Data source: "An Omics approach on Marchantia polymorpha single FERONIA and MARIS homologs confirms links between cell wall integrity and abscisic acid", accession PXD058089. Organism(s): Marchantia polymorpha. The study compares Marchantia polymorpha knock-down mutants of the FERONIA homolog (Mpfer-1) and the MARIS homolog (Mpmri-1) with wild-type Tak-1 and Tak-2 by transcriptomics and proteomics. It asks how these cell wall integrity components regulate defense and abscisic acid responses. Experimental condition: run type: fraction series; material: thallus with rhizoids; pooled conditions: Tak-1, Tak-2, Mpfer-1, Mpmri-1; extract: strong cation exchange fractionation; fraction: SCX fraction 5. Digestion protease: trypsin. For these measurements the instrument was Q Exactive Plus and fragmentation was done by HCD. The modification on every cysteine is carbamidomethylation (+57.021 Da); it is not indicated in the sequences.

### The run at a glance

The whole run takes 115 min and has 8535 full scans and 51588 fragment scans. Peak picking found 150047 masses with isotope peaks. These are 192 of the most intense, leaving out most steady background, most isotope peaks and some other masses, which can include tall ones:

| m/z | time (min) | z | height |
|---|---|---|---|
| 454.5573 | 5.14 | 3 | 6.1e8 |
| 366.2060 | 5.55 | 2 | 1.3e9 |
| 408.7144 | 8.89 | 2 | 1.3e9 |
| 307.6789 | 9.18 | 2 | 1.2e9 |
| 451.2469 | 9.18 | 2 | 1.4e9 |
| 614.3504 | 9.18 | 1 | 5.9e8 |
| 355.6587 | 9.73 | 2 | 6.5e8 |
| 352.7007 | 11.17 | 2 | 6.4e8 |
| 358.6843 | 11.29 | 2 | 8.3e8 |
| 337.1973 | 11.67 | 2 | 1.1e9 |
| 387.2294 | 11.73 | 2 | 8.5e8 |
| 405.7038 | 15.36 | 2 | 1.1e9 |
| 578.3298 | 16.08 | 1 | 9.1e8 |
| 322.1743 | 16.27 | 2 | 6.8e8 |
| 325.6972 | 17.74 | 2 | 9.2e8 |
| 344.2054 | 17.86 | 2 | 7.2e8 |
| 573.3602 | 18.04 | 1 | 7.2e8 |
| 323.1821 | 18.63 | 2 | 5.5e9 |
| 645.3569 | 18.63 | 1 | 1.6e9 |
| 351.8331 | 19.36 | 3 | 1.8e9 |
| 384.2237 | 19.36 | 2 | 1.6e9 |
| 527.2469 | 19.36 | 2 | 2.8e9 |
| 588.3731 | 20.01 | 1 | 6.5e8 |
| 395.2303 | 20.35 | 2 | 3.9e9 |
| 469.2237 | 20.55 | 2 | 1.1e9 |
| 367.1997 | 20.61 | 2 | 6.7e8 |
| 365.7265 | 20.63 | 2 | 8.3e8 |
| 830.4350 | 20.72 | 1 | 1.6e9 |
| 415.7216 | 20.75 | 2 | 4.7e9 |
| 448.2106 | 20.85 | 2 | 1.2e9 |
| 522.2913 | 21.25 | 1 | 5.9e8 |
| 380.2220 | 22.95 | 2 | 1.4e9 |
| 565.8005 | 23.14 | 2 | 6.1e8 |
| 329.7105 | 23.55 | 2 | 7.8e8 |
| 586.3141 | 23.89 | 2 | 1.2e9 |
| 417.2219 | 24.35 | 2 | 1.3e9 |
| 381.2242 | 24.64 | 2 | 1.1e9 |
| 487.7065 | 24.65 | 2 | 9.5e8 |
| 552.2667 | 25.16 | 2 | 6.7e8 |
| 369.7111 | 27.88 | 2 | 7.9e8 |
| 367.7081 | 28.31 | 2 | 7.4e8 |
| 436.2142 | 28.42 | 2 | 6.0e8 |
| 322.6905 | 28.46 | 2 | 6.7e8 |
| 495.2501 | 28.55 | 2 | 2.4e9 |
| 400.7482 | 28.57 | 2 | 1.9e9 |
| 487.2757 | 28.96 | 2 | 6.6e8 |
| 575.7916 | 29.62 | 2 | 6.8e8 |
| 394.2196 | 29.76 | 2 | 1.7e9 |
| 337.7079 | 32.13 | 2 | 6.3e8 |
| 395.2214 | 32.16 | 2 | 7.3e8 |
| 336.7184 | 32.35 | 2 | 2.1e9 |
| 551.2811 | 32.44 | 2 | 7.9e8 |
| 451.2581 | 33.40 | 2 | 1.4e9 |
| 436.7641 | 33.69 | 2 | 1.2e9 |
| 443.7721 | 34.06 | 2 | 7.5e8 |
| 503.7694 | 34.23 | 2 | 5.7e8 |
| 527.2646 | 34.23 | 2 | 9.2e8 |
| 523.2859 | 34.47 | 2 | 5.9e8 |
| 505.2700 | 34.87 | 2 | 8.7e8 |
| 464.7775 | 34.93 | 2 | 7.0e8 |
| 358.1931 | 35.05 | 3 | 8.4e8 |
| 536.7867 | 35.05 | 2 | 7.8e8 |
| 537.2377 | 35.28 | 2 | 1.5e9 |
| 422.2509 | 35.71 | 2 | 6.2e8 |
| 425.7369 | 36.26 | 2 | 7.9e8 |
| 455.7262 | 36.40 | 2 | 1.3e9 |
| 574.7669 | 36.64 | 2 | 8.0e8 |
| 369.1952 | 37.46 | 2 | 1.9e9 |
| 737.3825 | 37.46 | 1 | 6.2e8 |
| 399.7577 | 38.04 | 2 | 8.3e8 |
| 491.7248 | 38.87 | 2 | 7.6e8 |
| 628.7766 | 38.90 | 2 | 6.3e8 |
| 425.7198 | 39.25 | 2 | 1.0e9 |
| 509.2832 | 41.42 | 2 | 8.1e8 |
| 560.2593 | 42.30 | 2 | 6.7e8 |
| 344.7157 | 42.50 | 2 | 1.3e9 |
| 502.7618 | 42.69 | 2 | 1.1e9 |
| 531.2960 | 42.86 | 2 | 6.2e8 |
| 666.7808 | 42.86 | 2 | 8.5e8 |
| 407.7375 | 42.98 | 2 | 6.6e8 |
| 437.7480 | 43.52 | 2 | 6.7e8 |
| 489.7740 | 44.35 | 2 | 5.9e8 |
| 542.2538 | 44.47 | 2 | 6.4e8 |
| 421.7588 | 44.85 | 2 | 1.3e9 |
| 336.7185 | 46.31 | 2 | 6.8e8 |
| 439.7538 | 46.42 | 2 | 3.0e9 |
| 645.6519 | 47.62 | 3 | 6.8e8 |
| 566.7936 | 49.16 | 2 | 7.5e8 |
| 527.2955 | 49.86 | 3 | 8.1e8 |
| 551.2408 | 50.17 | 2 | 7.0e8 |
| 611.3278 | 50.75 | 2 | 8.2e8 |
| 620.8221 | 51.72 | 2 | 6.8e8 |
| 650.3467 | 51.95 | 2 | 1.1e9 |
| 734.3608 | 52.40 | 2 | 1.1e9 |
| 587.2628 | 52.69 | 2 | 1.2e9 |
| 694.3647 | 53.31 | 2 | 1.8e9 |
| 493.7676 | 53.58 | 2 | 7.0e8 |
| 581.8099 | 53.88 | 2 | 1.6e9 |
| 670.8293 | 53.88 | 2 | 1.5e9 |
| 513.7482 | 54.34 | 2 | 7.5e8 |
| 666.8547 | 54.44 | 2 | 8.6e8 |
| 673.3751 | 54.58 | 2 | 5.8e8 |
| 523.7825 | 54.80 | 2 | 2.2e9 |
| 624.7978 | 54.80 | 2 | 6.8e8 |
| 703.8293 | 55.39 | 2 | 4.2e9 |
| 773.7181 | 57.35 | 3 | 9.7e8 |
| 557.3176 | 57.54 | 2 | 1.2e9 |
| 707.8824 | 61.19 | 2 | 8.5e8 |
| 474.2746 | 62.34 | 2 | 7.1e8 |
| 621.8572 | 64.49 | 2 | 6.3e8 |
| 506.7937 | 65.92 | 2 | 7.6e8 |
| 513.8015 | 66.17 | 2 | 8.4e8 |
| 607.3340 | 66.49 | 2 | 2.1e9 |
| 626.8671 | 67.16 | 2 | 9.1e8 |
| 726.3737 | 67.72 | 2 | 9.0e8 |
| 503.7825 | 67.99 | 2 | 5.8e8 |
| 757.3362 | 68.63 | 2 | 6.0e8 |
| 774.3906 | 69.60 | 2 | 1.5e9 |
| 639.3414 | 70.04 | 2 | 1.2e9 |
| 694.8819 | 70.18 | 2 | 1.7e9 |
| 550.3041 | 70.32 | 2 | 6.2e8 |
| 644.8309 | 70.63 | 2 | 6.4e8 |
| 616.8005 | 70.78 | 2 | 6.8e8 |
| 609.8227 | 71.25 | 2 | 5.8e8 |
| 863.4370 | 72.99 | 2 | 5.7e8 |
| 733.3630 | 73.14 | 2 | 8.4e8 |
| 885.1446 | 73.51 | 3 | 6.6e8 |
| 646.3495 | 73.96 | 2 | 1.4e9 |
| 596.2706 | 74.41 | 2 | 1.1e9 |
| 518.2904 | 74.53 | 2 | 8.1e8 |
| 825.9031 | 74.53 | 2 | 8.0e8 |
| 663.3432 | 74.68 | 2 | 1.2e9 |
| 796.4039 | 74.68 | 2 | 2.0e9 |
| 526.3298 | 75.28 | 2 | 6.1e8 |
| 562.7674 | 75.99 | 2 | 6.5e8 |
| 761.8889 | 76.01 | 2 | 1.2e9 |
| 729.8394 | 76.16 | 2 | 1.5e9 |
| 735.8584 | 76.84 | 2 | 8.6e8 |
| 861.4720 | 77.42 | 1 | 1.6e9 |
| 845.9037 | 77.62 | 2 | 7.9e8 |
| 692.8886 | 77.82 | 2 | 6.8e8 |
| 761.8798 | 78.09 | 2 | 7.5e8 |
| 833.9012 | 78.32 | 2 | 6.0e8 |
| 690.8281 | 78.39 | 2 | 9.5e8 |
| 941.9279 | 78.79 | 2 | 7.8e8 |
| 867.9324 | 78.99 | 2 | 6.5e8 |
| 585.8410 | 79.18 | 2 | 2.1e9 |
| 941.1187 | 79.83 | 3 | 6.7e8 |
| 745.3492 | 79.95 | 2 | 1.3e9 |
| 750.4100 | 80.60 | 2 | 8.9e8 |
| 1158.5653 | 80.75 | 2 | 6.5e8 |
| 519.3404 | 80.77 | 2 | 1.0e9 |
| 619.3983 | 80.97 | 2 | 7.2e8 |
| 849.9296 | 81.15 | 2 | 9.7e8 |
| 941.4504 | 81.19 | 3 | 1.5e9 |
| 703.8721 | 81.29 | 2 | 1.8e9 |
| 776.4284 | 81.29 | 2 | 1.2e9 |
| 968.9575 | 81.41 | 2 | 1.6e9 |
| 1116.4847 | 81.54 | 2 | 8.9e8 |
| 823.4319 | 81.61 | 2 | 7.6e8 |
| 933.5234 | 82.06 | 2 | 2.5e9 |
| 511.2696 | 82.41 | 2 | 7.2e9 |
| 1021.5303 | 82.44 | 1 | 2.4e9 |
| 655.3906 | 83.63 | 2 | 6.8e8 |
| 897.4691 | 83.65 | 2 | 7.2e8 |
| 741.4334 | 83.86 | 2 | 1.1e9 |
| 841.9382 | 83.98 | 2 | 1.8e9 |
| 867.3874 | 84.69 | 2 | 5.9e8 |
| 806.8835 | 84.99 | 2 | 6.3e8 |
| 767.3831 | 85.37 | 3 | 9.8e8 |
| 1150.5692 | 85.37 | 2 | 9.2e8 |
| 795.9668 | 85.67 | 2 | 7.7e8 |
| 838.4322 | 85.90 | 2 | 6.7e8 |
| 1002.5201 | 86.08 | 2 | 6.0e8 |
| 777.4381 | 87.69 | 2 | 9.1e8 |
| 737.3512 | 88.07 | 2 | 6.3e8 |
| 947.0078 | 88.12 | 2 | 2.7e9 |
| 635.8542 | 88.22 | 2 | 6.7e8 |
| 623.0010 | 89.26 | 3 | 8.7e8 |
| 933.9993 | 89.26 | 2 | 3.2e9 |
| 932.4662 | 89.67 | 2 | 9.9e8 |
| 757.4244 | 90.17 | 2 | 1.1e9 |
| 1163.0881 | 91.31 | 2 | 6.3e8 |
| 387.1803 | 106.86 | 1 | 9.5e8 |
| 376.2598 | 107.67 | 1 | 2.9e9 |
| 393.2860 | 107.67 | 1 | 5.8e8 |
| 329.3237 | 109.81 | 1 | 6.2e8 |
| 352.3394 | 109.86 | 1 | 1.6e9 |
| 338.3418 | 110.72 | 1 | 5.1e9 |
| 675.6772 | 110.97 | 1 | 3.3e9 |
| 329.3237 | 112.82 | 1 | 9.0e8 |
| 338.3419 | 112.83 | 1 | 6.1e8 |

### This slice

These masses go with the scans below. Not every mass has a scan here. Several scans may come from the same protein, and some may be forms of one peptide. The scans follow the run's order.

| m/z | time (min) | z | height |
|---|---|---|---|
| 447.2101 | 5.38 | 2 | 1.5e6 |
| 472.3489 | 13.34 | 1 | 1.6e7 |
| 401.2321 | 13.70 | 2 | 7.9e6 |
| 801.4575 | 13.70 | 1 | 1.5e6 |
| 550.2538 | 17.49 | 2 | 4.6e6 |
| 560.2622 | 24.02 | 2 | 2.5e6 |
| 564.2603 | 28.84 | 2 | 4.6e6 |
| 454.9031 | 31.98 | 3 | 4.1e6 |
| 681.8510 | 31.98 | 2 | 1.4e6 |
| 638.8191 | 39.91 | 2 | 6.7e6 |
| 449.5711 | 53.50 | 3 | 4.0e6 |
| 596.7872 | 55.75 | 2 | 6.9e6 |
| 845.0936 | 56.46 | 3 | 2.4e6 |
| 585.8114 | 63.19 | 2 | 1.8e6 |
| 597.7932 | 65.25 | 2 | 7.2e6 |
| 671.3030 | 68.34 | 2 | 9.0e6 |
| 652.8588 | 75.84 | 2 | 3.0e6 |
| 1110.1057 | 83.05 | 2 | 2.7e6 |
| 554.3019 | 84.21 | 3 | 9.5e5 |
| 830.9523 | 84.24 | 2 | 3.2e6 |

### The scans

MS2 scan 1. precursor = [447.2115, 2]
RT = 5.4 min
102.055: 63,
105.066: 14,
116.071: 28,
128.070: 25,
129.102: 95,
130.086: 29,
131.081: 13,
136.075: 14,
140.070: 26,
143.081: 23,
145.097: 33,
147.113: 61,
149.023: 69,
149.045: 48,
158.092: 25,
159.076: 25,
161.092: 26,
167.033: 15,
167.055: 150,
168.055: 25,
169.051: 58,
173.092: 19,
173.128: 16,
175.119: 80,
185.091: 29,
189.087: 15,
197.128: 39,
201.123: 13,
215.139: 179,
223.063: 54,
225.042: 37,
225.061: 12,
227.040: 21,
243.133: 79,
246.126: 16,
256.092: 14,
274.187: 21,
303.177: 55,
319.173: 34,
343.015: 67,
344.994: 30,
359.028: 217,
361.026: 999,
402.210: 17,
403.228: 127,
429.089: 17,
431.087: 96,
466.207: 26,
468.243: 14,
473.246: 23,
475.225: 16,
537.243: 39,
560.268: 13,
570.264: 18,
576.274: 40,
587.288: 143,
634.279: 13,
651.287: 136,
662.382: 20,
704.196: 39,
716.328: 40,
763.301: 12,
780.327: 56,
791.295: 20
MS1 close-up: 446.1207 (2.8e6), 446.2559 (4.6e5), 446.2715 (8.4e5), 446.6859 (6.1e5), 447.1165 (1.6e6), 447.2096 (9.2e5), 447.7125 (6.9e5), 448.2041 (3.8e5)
Candidate sequences:
* LENAM[Oxidation]GSR (confidence 99%)
Source protein: Aminotransferase class I/classII large domain-containing protein (Mp_4g00120, A0AAF6B4R6)
Peak assignments: 215.139 -> a2, 587.288 -> y6-CH4SO, 651.287 -> y6, 175.119 -> y1, 243.133 -> b2, 102.055 -> E immonium, 780.327 -> y7, 716.328 -> y7-CH4SO, 537.243 -> y5, 319.173 -> y3, 466.207 -> y4, 158.092 -> y1-NH3, 473.246 -> y5-CH4SO, 402.210 -> y4-CH4SO, 763.301 -> y7-NH3

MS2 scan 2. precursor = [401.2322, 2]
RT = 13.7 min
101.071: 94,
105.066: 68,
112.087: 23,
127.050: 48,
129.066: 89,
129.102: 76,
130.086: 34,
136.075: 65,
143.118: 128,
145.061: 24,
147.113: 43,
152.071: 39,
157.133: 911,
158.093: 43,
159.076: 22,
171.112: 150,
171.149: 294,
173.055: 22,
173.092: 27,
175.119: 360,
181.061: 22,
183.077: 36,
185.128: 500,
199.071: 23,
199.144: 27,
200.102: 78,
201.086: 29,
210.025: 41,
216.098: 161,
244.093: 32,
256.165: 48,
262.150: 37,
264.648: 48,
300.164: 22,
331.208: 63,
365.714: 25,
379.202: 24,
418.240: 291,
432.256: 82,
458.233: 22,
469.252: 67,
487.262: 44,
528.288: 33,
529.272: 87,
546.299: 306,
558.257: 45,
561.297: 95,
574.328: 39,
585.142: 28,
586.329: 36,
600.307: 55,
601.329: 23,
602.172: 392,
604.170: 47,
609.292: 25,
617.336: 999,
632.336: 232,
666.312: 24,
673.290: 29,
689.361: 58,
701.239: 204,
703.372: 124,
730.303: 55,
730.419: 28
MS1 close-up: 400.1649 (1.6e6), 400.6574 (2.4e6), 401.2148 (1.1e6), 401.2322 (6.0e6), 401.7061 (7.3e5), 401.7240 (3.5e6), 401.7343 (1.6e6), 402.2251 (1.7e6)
Candidate sequences:
* ALAQSGVR (confidence 99%)
Source protein: beta-ketoacyl-[acyl-carrier-protein] synthase I (Mp_6g02510, A0AAF6BMT1)
Peak assignments: 617.336 -> y6, 157.133 -> a2, 185.128 -> b2, 175.119 -> y1, 546.299 -> y5, 418.240 -> y4, 216.098 -> int(QS), 101.071 -> Q immonium, 529.272 -> y5-NH3, 200.102 -> int(AQ), 331.208 -> y3, 600.307 -> y6-NH3, 127.050 -> int(SG-H2O), 264.648 -> y5-H2O^2+, 256.165 -> b3, 158.093 -> y1-NH3, 730.419 -> y7, 365.714 -> y7^2+, 145.061 -> int(SG), 112.087 -> R-NH3 immonium, 300.164 -> y6-H2O^2+
Probable co-eluting peptide: AGDYTM[Oxidation]K (2+, m/z 401.18): 129.066 -> b2, 147.113 -> y1, 244.093 -> b3, 558.257 -> y4, 673.290 -> y5, 730.303 -> y6

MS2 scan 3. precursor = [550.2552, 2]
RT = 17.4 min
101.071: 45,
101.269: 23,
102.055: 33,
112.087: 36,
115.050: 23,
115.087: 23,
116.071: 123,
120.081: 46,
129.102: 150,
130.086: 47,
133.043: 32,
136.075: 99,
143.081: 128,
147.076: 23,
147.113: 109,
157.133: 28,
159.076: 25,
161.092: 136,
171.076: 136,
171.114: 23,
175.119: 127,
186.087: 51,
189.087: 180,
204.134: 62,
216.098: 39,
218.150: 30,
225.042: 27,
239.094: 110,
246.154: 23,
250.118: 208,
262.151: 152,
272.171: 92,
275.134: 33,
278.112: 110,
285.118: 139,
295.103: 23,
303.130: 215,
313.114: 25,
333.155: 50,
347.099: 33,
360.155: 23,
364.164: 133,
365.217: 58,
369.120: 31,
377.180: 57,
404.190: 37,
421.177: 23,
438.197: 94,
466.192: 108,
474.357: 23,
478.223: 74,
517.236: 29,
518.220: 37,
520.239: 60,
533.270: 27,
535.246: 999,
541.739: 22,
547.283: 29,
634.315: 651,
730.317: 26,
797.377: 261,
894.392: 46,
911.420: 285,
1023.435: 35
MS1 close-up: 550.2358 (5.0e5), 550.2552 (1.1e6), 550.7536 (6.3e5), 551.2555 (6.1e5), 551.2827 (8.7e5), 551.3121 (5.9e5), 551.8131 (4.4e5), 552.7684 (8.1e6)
Candidate sequences:
* STNYVGSESR (confidence 99%)
Source protein: Class III HD-Zip protein (Mp_1g24140, A0AAF6ATQ5)
Peak assignments: 535.246 -> y5, 634.315 -> y6, 911.420 -> y8, 797.377 -> y7, 303.130 -> b3, 250.118 -> int(NY-CO), 189.087 -> b2, 262.151 -> y2, 285.118 -> b3-H2O, 161.092 -> a2, 171.076 -> b2-H2O, 175.119 -> y1, 278.112 -> int(NY), 466.192 -> b4, 136.075 -> Y immonium, 438.197 -> a4, 478.223 -> y4, 377.180 -> int(NYV), 894.392 -> y8-NH3, 216.098 -> int(TN), 518.220 -> y5-NH3, 112.087 -> R-NH3 immonium, 102.055 -> E immonium, 275.134 -> a3, 517.236 -> y5-H2O, 541.739 -> parent-NH3^2+

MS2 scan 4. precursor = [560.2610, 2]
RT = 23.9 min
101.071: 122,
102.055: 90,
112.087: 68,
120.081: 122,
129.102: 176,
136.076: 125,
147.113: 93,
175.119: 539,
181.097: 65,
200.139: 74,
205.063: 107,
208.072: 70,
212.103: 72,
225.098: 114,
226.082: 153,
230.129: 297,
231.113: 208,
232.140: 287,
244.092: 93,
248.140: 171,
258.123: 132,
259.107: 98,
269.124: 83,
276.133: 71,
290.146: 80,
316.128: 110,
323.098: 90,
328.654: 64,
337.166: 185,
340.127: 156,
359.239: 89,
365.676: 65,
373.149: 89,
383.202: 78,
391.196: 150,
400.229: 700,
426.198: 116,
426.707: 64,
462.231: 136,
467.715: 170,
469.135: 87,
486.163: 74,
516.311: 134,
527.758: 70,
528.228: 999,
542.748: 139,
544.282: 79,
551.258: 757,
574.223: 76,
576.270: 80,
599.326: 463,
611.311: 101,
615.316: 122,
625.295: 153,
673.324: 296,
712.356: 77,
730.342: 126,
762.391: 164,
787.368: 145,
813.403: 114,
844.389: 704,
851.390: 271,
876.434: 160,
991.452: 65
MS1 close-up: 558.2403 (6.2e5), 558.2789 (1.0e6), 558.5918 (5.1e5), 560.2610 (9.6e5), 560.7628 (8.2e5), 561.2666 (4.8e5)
Candidate sequences:
* QFGGGPNATDR (confidence 99%)
Source protein: Class III HD-Zip protein (Mp_1g24140, A0AAF6ATQ5)
Peak assignments: 551.258 -> parent-H2O^2+, 844.389 -> y9, 175.119 -> y1, 673.324 -> y6, 337.166 -> y6^2+, 248.140 -> a2, 391.196 -> y3, 787.368 -> y8, 462.231 -> y4, 258.123 -> b2-H2O, 730.342 -> y7, 120.081 -> F immonium, 101.071 -> a1, 316.128 -> b3-NH3, 259.107 -> b2-NH3, 373.149 -> b4-NH3, 269.124 -> int(GPN), 290.146 -> y2, 576.270 -> y5, 212.103 -> int(GGP), 276.133 -> b2, 112.087 -> R-NH3 immonium, 365.676 -> y7^2+, 991.452 -> y10, 328.654 -> y6-NH3^2+

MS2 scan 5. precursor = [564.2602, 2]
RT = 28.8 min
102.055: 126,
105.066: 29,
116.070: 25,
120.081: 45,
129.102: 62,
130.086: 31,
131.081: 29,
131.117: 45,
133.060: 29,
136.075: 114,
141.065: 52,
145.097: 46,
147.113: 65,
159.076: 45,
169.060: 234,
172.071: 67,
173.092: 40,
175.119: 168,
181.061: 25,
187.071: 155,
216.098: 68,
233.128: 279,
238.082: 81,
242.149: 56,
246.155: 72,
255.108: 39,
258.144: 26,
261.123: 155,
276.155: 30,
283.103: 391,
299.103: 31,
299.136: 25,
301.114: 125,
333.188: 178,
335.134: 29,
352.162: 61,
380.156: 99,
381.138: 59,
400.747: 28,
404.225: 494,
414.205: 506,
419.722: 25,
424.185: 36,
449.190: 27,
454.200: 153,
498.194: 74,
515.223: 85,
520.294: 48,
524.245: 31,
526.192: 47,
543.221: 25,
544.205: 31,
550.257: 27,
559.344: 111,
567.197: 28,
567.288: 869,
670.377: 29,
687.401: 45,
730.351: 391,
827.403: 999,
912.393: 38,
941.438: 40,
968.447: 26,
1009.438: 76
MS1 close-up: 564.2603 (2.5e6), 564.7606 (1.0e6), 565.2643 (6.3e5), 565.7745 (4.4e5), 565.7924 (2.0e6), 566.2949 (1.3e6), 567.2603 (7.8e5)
Candidate sequences:
* EGNPYYASAR (confidence 99%)
Source protein: methylcrotonoyl-CoA carboxylase (Mp_7g14650, A0AAF6BZM1)
Peak assignments: 827.403 -> y7, 567.288 -> y5, 414.205 -> y7^2+, 404.225 -> y4, 730.351 -> y6, 283.103 -> b3-H2O, 233.128 -> int(PY-CO), 169.060 -> b2-H2O, 333.188 -> y3, 175.119 -> y1, 187.071 -> b2, 261.123 -> int(PY), 102.055 -> a1, 301.114 -> b3, 136.075 -> Y immonium, 380.156 -> b4-H2O, 246.155 -> y2, 172.071 -> int(GN), 381.138 -> b4-NH3, 159.076 -> a2, 941.438 -> y8, 424.185 -> int(PYY), 544.205 -> b5-NH3, 550.257 -> y5-NH3, 543.221 -> b5-H2O

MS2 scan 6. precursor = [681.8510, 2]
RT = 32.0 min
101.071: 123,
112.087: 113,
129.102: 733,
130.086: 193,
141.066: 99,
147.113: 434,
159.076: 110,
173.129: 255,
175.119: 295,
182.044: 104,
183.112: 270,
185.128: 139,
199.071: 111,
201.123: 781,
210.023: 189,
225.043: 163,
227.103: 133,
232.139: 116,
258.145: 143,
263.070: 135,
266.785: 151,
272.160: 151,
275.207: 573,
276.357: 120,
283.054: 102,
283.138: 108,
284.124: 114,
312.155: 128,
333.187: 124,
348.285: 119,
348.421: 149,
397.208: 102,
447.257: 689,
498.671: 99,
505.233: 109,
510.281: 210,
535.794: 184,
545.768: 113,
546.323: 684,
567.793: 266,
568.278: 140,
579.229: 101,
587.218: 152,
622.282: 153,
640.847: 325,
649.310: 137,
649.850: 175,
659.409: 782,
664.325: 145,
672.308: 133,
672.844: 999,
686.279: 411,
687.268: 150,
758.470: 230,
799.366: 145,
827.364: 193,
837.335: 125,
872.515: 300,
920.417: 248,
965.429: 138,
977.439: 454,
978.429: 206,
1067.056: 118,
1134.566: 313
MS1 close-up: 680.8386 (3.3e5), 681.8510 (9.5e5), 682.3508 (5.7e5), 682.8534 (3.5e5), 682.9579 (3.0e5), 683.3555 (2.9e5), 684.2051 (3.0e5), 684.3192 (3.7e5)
Candidate sequences:
* EVDM[Oxidation]NVIVGDKK (confidence 99%)
Source protein: beta-ketoacyl-[acyl-carrier-protein] synthase I (Mp_6g02510, A0AAF6BMT1)
Peak assignments: 672.844 -> parent-H2O^2+, 659.409 -> y6, 201.123 -> a2, 129.102 -> y1-H2O, 447.257 -> y4, 546.323 -> y5, 275.207 -> y2, 147.113 -> y1, 686.279 -> b6-H2O, 872.515 -> y8, 567.793 -> y10^2+, 758.470 -> y7, 510.281 -> y9^2+, 130.086 -> y1-NH3, 535.794 -> y10-CH4SO^2+, 649.850 -> parent-CH4SO^2+, 587.218 -> b5-H2O, 687.268 -> b6-NH3, 799.366 -> b7-H2O, 263.070 -> int(DM[Oxidation])

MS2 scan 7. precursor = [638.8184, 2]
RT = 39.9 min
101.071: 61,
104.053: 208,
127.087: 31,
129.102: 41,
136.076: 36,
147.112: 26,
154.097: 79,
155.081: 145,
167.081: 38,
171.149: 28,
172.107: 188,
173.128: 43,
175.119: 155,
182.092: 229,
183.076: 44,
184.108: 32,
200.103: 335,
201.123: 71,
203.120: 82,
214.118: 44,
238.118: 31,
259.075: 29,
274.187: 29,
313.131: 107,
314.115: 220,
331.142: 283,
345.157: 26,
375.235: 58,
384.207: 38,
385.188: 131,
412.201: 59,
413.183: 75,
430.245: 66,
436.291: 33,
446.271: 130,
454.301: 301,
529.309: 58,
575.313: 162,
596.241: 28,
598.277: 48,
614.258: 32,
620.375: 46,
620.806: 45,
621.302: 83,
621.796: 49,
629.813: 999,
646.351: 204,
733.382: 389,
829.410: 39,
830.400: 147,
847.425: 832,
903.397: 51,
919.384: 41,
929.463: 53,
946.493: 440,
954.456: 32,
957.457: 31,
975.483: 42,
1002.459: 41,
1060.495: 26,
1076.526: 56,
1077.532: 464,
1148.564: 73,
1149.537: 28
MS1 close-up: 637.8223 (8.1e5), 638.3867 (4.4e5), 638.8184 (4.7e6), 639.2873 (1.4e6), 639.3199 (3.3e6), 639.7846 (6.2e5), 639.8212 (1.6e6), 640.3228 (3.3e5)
Candidate sequences:
* QAMVNSAEATVR (confidence 99%)
Source protein: methylcrotonoyl-CoA carboxylase (Mp_7g14650, A0AAF6BZM1)
Peak assignments: 629.813 -> parent-H2O^2+, 847.425 -> y8, 1077.532 -> y10, 946.493 -> y9, 733.382 -> y7, 200.103 -> b2, 331.142 -> b3, 182.092 -> b2-H2O, 314.115 -> b3-NH3, 104.053 -> M immonium, 646.351 -> y6, 172.107 -> a2, 575.313 -> y5, 175.119 -> y1, 830.400 -> y8-NH3, 446.271 -> y4, 313.131 -> b3-H2O, 413.183 -> b4-NH3, 1148.564 -> y11, 201.123 -> int(TV), 101.071 -> a1, 412.201 -> b4-H2O, 375.235 -> y3, 929.463 -> y9-NH3, 214.118 -> int(VN), 183.076 -> b2-NH3, 173.128 -> int(TV-CO), 829.410 -> y8-H2O, 614.258 -> b6-NH3, 274.187 -> y2, 345.157 -> int(MVN)

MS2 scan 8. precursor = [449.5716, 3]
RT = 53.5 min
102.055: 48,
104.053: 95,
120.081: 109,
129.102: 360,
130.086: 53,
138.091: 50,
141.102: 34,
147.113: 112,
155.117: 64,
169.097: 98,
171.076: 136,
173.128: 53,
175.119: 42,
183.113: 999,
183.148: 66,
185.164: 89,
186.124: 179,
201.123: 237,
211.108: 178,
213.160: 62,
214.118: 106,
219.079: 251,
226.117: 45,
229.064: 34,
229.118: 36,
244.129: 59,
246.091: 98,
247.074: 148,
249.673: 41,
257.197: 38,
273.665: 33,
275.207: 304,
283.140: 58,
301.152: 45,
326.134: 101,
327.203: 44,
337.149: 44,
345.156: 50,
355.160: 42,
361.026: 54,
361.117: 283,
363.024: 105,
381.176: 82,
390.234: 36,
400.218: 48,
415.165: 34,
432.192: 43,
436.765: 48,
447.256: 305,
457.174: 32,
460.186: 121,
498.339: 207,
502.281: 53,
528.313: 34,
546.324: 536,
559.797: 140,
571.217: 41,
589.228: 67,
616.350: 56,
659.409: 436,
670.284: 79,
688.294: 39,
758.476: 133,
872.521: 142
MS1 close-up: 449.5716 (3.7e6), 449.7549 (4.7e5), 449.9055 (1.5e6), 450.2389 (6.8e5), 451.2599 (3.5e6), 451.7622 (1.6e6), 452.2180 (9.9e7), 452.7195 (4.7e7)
Relative to scan 6, this peptide measures about 15.99 Da lighter. Recurring here: that scan's y1, y2, y4, y5, y6, y7 and y8. Shifted by that mass, divided by the ion's charge: that scan's y9^2+ to 502.281, y10^2+ to 559.797.
Candidate sequences:
* EVDMNVIVGDKK (confidence 99%)
Source protein: beta-ketoacyl-[acyl-carrier-protein] synthase I (Mp_6g02510, A0AAF6BMT1)
Peak assignments: 546.324 -> y5, 659.409 -> y6, 129.102 -> y1-H2O, 447.256 -> y4, 275.207 -> y2, 361.117 -> int(DMN), 219.079 -> int(DM-CO), 201.123 -> a2, 186.124 -> int(NV-CO), 211.108 -> b2-H2O, 247.074 -> int(DM), 872.521 -> y8, 559.797 -> y10^2+, 758.476 -> y7, 460.186 -> int(VDMN), 147.113 -> y1, 214.118 -> int(NV), 326.134 -> b3-H2O, 246.091 -> int(MN), 104.053 -> M immonium, 185.164 -> int(VI-CO), 670.284 -> b6-H2O, 589.228 -> b5, 213.160 -> int(VI), 244.129 -> int(DK), 502.281 -> y9^2+, 130.086 -> y1-NH3, 345.156 -> int(MNV), 400.218 -> int(VGDK), 102.055 -> a1, 436.765 -> y8^2+, 301.152 -> int(GDK), 327.203 -> int(NVI), 571.217 -> b5-H2O, 688.294 -> b6, 257.197 -> y2-H2O, 390.234 -> y3, 229.118 -> b2, 528.313 -> y5-H2O, 273.665 -> y5^2+, 457.174 -> b4-H2O

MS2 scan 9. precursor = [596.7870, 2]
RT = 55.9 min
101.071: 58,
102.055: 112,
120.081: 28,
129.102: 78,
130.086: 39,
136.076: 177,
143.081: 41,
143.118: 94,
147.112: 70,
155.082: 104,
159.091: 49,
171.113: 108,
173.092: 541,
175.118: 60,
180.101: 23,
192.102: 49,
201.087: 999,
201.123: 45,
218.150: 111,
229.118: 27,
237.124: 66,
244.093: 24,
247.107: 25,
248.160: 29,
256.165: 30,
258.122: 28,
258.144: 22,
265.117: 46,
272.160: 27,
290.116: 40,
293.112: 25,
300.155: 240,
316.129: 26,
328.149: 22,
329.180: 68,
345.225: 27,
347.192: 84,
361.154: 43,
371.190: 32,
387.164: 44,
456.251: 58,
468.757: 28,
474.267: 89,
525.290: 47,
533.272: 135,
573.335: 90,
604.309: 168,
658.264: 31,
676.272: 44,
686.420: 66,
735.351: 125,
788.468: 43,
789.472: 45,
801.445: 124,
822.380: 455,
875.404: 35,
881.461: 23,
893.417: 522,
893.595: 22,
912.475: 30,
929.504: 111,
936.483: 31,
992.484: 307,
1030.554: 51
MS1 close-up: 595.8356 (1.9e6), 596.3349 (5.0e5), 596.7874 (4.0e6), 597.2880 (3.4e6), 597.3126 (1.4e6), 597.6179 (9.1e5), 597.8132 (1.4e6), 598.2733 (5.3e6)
Candidate sequences:
* AEVASMAWEAK (confidence 99%)
Source protein: Uncharacterized protein (Mp_3g14860, A0AAF6B0W9)
Peak assignments: 201.087 -> b2, 173.092 -> a2, 893.417 -> y8, 822.380 -> y7, 992.484 -> y9, 300.155 -> b3, 604.309 -> y5, 533.272 -> y4, 735.351 -> y6, 102.055 -> E immonium, 218.150 -> y2, 171.113 -> int(VA), 143.118 -> int(VA-CO), 347.192 -> y3, 129.102 -> y1-H2O, 147.112 -> y1, 329.180 -> y3-H2O, 159.091 -> W immonium, 201.123 -> y2-NH3, 387.164 -> int(AWE), 361.154 -> int(ASMA), 290.116 -> int(ASM), 130.086 -> y1-NH3, 875.404 -> y8-H2O, 371.190 -> b4, 258.122 -> int(AW), 272.160 -> a3, 229.118 -> int(EV), 316.129 -> int(WE), 258.144 -> int(VAS)
Probable co-eluting peptide: YTQDLVEAVR (2+, m/z 597.31): 175.118 -> y1, 265.117 -> b2, 345.225 -> y3, 474.267 -> y4, 573.335 -> y5, 686.420 -> y6, 801.445 -> y7, 929.504 -> y8, 1030.554 -> y9

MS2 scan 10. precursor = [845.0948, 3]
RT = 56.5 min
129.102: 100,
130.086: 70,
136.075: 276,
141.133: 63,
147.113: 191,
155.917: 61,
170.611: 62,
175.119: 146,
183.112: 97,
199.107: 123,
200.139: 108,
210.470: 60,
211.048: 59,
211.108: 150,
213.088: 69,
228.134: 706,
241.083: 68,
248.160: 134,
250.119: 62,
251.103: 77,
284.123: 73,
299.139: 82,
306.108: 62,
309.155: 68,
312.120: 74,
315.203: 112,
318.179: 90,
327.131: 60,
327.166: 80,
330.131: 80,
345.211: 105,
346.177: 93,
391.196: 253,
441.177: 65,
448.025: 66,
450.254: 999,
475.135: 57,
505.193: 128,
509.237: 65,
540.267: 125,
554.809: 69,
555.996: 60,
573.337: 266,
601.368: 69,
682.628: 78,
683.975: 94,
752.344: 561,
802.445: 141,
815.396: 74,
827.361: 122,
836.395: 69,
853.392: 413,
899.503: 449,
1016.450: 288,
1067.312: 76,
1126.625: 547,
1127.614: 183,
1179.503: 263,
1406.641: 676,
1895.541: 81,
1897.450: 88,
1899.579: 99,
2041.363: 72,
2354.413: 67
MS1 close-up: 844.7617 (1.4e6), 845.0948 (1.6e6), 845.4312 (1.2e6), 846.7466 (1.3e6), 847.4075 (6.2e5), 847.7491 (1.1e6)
Candidate sequences: no confident match

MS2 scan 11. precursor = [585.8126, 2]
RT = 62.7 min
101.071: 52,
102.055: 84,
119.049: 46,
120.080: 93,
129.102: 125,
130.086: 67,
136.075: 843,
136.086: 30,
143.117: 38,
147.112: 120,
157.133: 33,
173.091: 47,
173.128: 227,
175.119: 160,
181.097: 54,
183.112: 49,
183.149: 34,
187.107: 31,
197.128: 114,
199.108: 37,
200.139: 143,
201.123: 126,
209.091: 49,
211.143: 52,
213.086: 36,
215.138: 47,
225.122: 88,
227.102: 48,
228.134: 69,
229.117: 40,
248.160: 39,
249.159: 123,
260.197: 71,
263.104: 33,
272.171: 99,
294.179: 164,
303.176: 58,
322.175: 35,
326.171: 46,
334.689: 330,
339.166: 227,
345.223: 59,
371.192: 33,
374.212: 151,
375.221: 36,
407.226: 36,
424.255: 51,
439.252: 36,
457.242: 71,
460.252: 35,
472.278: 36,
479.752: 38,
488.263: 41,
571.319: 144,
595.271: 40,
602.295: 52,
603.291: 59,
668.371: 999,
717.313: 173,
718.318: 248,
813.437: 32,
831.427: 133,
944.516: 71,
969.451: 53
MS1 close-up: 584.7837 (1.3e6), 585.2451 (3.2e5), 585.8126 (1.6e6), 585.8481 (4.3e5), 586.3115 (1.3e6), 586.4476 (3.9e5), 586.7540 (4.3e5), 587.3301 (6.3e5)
Candidate sequences:
* EPLYPPEGLR (confidence 99%)
Source protein: methylcrotonoyl-CoA carboxylase (Mp_7g14650, A0AAF6BZM1)
Peak assignments: 668.371 -> y6, 136.075 -> Y immonium, 334.689 -> y6^2+, 175.119 -> y1, 571.319 -> y5, 831.427 -> y7, 102.055 -> a1, 457.242 -> y4-NH3, 944.516 -> y8, 345.223 -> y3, 211.143 -> int(PL), 209.091 -> b2-H2O, 227.102 -> b2, 199.108 -> a2, 322.175 -> b3-H2O, 183.149 -> int(PL-CO)

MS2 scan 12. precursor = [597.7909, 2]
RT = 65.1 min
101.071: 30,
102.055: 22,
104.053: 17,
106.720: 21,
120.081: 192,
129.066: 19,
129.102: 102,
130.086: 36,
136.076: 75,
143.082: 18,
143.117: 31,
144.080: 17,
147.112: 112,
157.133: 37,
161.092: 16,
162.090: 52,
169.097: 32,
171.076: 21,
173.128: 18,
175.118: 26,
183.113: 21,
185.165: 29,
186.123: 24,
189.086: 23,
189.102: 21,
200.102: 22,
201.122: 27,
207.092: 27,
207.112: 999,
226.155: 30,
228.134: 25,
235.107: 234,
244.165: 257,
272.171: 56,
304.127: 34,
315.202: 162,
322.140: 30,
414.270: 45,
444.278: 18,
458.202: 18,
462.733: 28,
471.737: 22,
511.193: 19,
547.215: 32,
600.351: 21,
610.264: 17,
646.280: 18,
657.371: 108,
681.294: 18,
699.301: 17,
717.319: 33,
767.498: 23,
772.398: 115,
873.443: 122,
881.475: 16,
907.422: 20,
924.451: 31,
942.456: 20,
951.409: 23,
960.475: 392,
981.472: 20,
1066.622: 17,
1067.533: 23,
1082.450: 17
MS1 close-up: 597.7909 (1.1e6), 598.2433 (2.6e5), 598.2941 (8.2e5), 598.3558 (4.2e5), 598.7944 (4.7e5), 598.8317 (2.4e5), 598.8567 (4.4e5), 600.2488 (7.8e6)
Candidate sequences:
* SFSTDGWVAPK (confidence 99%)
Source protein: beta-ketoacyl-[acyl-carrier-protein] synthase I (Mp_6g02510, A0AAF6BMT1)
Peak assignments: 207.112 -> a2, 960.475 -> y9, 244.165 -> y2, 235.107 -> b2, 120.081 -> F immonium, 315.202 -> y3, 873.443 -> y8, 772.398 -> y7, 147.112 -> y1, 657.371 -> y6, 129.102 -> y1-H2O, 414.270 -> y4, 130.086 -> y1-NH3, 304.127 -> b3-H2O, 169.097 -> int(AP), 226.155 -> y2-H2O, 322.140 -> b3, 189.086 -> int(ST), 951.409 -> b9, 471.737 -> y9-H2O^2+, 171.076 -> int(ST-H2O), 600.351 -> y5, 458.202 -> int(DGWV), 161.092 -> int(ST-CO)

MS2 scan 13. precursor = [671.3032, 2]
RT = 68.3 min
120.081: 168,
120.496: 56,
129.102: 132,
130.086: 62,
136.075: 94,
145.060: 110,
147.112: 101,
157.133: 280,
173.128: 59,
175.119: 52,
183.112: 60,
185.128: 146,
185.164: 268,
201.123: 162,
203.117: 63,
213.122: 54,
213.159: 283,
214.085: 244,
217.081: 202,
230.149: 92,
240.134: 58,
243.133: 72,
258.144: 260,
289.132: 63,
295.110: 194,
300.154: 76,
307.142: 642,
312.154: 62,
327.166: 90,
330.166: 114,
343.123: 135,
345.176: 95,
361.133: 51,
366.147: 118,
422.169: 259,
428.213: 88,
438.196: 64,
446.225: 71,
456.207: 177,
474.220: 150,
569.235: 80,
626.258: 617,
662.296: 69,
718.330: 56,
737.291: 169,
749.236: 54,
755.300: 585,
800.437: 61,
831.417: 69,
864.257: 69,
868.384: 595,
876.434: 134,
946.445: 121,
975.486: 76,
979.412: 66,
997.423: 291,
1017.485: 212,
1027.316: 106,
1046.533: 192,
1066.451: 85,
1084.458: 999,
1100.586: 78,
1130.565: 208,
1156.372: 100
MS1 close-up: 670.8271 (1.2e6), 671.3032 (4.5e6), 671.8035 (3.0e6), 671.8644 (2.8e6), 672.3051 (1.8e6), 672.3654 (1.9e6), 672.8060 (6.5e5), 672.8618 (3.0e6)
Candidate sequences:
* SGISEIEGFDCK (confidence 99%)
Source protein: beta-ketoacyl-[acyl-carrier-protein] synthase I (Mp_6g02510, A0AAF6BMT1)
Peak assignments: 1084.458 -> y9, 307.142 -> y2, 626.258 -> y5, 868.384 -> y7, 755.300 -> y6, 997.423 -> y8, 258.144 -> b3, 422.169 -> y3, 217.081 -> int(SE), 456.207 -> b5-H2O, 737.291 -> y6-H2O, 120.081 -> F immonium, 201.123 -> int(IS), 474.220 -> b5, 129.102 -> y1-H2O, 330.166 -> int(ISE), 145.060 -> b2, 147.112 -> y1, 345.176 -> b4, 230.149 -> a3, 327.166 -> b4-H2O, 1066.451 -> y9-H2O, 569.235 -> y4, 300.154 -> int(IEG), 243.133 -> int(EI), 446.225 -> a5, 662.296 -> parent-H2O^2+, 979.412 -> y8-H2O, 289.132 -> y2-H2O, 130.086 -> y1-NH3, 312.154 -> int(ISE-H2O), 183.112 -> int(IS-H2O), 173.128 -> int(IS-CO), 240.134 -> b3-H2O
Probable co-eluting peptide: VIIADIQDAAGEK (2+, m/z 671.86): 213.159 -> b2, 718.330 -> y7, 831.417 -> y8, 946.445 -> y9, 1017.485 -> y10, 1130.565 -> y11

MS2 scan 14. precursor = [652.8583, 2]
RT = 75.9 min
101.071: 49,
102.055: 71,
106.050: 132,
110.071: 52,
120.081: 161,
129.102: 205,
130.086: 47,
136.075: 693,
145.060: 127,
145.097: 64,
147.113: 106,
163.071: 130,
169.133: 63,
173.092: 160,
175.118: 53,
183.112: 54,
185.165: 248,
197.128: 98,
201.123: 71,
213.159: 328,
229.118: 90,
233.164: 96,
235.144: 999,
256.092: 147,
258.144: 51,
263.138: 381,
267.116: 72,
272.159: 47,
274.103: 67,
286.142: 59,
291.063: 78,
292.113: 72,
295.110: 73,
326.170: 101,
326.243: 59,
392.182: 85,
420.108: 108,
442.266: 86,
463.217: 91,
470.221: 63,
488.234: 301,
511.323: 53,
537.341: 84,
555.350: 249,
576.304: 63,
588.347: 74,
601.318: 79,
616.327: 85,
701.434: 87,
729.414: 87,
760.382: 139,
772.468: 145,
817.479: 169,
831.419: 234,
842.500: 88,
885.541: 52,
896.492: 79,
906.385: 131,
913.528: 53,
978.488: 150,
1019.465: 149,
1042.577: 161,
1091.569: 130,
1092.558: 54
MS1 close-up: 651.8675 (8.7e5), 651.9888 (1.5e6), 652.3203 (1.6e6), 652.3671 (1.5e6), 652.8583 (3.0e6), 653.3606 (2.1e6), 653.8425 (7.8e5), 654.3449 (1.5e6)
Candidate sequences:
* YVEALKIPVEGS (confidence 99%)
Source protein: Fe2OG dioxygenase domain-containing protein (AXG93_4448s1280, A0A176VDT0)
Peak assignments: 235.144 -> a2, 136.075 -> Y immonium, 263.138 -> b2, 488.234 -> y5, 817.479 -> b7, 1042.577 -> y10, 106.050 -> y1, 163.071 -> y2, 145.060 -> y2-H2O, 326.170 -> int(PVE), 197.128 -> int(PV), 463.217 -> b4, 229.118 -> int(VE), 842.500 -> y8, 729.414 -> y7, 442.266 -> int(EALK), 392.182 -> b3, 601.318 -> y6, 292.113 -> y3, 201.123 -> int(VE-CO), 102.055 -> E immonium, 274.103 -> y3-H2O, 169.133 -> int(PV-CO), 576.304 -> b5, 470.221 -> y5-H2O, 286.142 -> int(VEG), 913.528 -> y9

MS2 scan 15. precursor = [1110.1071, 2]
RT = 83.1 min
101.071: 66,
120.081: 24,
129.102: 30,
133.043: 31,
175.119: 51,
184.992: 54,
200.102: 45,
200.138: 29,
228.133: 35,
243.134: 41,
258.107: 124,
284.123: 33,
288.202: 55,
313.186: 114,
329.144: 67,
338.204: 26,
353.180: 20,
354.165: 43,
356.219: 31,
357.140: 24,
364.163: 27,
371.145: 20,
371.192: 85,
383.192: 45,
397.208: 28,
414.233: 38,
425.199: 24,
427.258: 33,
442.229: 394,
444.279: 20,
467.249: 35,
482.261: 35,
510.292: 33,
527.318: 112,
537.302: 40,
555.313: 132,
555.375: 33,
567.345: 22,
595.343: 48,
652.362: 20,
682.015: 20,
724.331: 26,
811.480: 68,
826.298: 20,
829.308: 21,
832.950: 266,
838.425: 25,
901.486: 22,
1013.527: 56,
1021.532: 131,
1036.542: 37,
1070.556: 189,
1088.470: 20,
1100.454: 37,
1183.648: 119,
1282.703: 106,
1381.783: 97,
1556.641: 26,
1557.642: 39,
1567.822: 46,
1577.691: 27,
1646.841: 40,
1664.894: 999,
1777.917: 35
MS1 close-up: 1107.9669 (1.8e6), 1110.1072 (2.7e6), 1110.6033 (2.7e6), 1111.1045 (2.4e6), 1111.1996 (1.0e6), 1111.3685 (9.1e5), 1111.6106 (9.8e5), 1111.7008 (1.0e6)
Candidate sequences:
* LAQEIPGEVVLGSDQQPAVLR (confidence 99%)
Source protein: Class III HD-Zip protein (Mp_1g24140, A0AAF6ATQ5)
Peak assignments: 1664.894 -> y16, 442.229 -> b4, 832.950 -> y16^2+, 1070.556 -> y10, 555.313 -> b5, 258.107 -> int(QE), 1183.648 -> y11, 313.186 -> b3, 527.318 -> a5, 1282.703 -> y12, 1381.783 -> y13, 371.192 -> int(QEI), 811.480 -> y7, 329.144 -> int(AQE), 101.071 -> Q immonium, 1013.527 -> y9, 288.202 -> y2, 175.119 -> y1, 595.343 -> int(PGEVVL), 1567.822 -> y15, 383.192 -> int(PGEV), 200.102 -> int(AQ), 243.134 -> int(EI), 1646.841 -> b16-H2O, 537.302 -> b5-H2O, 414.233 -> a4, 482.261 -> int(PGEVV), 284.123 -> int(PGE), 397.208 -> int(EIPG), 838.425 -> b8, 425.199 -> b4-NH3, 353.180 -> int(QEI-H2O), 652.362 -> b6

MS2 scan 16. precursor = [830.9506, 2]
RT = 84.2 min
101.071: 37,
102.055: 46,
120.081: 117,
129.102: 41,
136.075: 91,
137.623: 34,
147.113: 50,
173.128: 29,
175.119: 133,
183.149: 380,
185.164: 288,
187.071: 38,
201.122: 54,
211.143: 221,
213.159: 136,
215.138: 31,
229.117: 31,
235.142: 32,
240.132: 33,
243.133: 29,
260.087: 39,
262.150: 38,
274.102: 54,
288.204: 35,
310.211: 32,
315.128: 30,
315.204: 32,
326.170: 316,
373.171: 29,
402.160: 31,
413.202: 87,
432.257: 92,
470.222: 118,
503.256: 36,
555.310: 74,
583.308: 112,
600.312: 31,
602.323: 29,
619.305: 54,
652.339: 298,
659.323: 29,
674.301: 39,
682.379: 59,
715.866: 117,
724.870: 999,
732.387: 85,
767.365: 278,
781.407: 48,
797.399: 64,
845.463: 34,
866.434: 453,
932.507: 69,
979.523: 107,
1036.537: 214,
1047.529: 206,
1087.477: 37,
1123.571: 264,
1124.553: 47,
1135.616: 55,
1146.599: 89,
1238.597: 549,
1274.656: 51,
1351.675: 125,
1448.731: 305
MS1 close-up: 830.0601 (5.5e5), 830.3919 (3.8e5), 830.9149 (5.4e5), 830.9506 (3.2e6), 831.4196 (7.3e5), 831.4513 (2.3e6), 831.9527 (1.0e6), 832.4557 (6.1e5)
Candidate sequences:
* VIPLDSGIVDGYGLSR (confidence 99%)
Source protein: Class III HD-Zip protein (Mp_1g24140, A0AAF6ATQ5)
Peak assignments: 724.870 -> y14^2+, 1238.597 -> y12, 866.434 -> y8, 183.149 -> int(IP-CO), 326.170 -> int(PLD), 1448.731 -> y14, 652.339 -> y6, 185.164 -> a2, 767.365 -> y7, 1123.571 -> y11, 211.143 -> int(IP), 1036.537 -> y10, 213.159 -> b2, 175.119 -> y1, 1351.675 -> y13, 470.222 -> int(PLDSG), 715.866 -> y14-H2O^2+, 583.308 -> int(PLDSGI), 979.523 -> y9, 432.257 -> y4, 136.075 -> Y immonium, 413.202 -> int(PLDS), 682.379 -> b7, 201.122 -> int(LS), 781.407 -> y15^2+, 260.087 -> int(DSG), 262.150 -> y2, 310.211 -> b3, 229.117 -> int(LD), 173.128 -> int(LS-CO), 373.171 -> int(LDSG)

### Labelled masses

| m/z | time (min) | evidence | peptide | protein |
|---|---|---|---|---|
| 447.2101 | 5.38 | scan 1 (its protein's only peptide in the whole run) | LENAM[Oxidation]GSR | Aminotransferase class I/classII large domain-containing protein (A0AAF6B4R6) (rests on one peptide) |
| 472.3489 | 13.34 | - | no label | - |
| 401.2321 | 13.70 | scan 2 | ALAQSGVR | beta-ketoacyl-[acyl-carrier-protein] synthase I (A0AAF6BMT1) |
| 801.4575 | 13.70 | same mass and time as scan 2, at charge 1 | ALAQSGVR | beta-ketoacyl-[acyl-carrier-protein] synthase I (A0AAF6BMT1) |
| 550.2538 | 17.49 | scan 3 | STNYVGSESR | Class III HD-Zip protein (A0AAF6ATQ5) |
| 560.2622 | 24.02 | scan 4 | QFGGGPNATDR | Class III HD-Zip protein (A0AAF6ATQ5) |
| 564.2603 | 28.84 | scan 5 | EGNPYYASAR | methylcrotonoyl-CoA carboxylase (A0AAF6BZM1) |
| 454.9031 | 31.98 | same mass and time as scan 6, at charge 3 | EVDM[Oxidation]NVIVGDKK | beta-ketoacyl-[acyl-carrier-protein] synthase I (A0AAF6BMT1) |
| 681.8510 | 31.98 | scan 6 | EVDM[Oxidation]NVIVGDKK | beta-ketoacyl-[acyl-carrier-protein] synthase I (A0AAF6BMT1) |
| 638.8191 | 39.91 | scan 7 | QAMVNSAEATVR | methylcrotonoyl-CoA carboxylase (A0AAF6BZM1) |
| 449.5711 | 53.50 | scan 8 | EVDMNVIVGDKK | beta-ketoacyl-[acyl-carrier-protein] synthase I (A0AAF6BMT1) |
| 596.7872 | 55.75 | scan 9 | AEVASMAWEAK | Uncharacterized protein (A0AAF6B0W9) |
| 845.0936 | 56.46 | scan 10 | no label | - |
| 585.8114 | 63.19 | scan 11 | EPLYPPEGLR | methylcrotonoyl-CoA carboxylase (A0AAF6BZM1) |
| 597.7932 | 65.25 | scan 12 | SFSTDGWVAPK | beta-ketoacyl-[acyl-carrier-protein] synthase I (A0AAF6BMT1) |
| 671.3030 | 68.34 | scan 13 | SGISEIEGFDCK | beta-ketoacyl-[acyl-carrier-protein] synthase I (A0AAF6BMT1) |
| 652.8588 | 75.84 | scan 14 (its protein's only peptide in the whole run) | YVEALKIPVEGS | Fe2OG dioxygenase domain-containing protein (A0A176VDT0) (rests on one peptide) |
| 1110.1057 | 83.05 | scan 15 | LAQEIPGEVVLGSDQQPAVLR | Class III HD-Zip protein (A0AAF6ATQ5) |
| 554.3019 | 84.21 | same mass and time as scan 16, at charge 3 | VIPLDSGIVDGYGLSR | Class III HD-Zip protein (A0AAF6ATQ5) |
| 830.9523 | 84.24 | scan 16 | VIPLDSGIVDGYGLSR | Class III HD-Zip protein (A0AAF6ATQ5) |

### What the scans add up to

- Scans 2, 6, 8, 12 and 13: 4 peptides of beta-ketoacyl-[acyl-carrier-protein] synthase I (Mp_6g02510, A0AAF6BMT1). These scans cover residues 195-206, 218-228, 451-458 and 538-549 of its 582 residues.
- Scans 3, 4, 15 and 16: 4 peptides of Class III HD-Zip protein (Mp_1g24140, A0AAF6ATQ5). These scans cover residues 373-393, 438-448, 499-508 and 594-609 of its 849 residues.
- Scans 5, 7 and 11: 3 peptides of methylcrotonoyl-CoA carboxylase (Mp_7g14650, A0AAF6BZM1). These scans cover residues 425-446 and 644-653 of its 691 residues.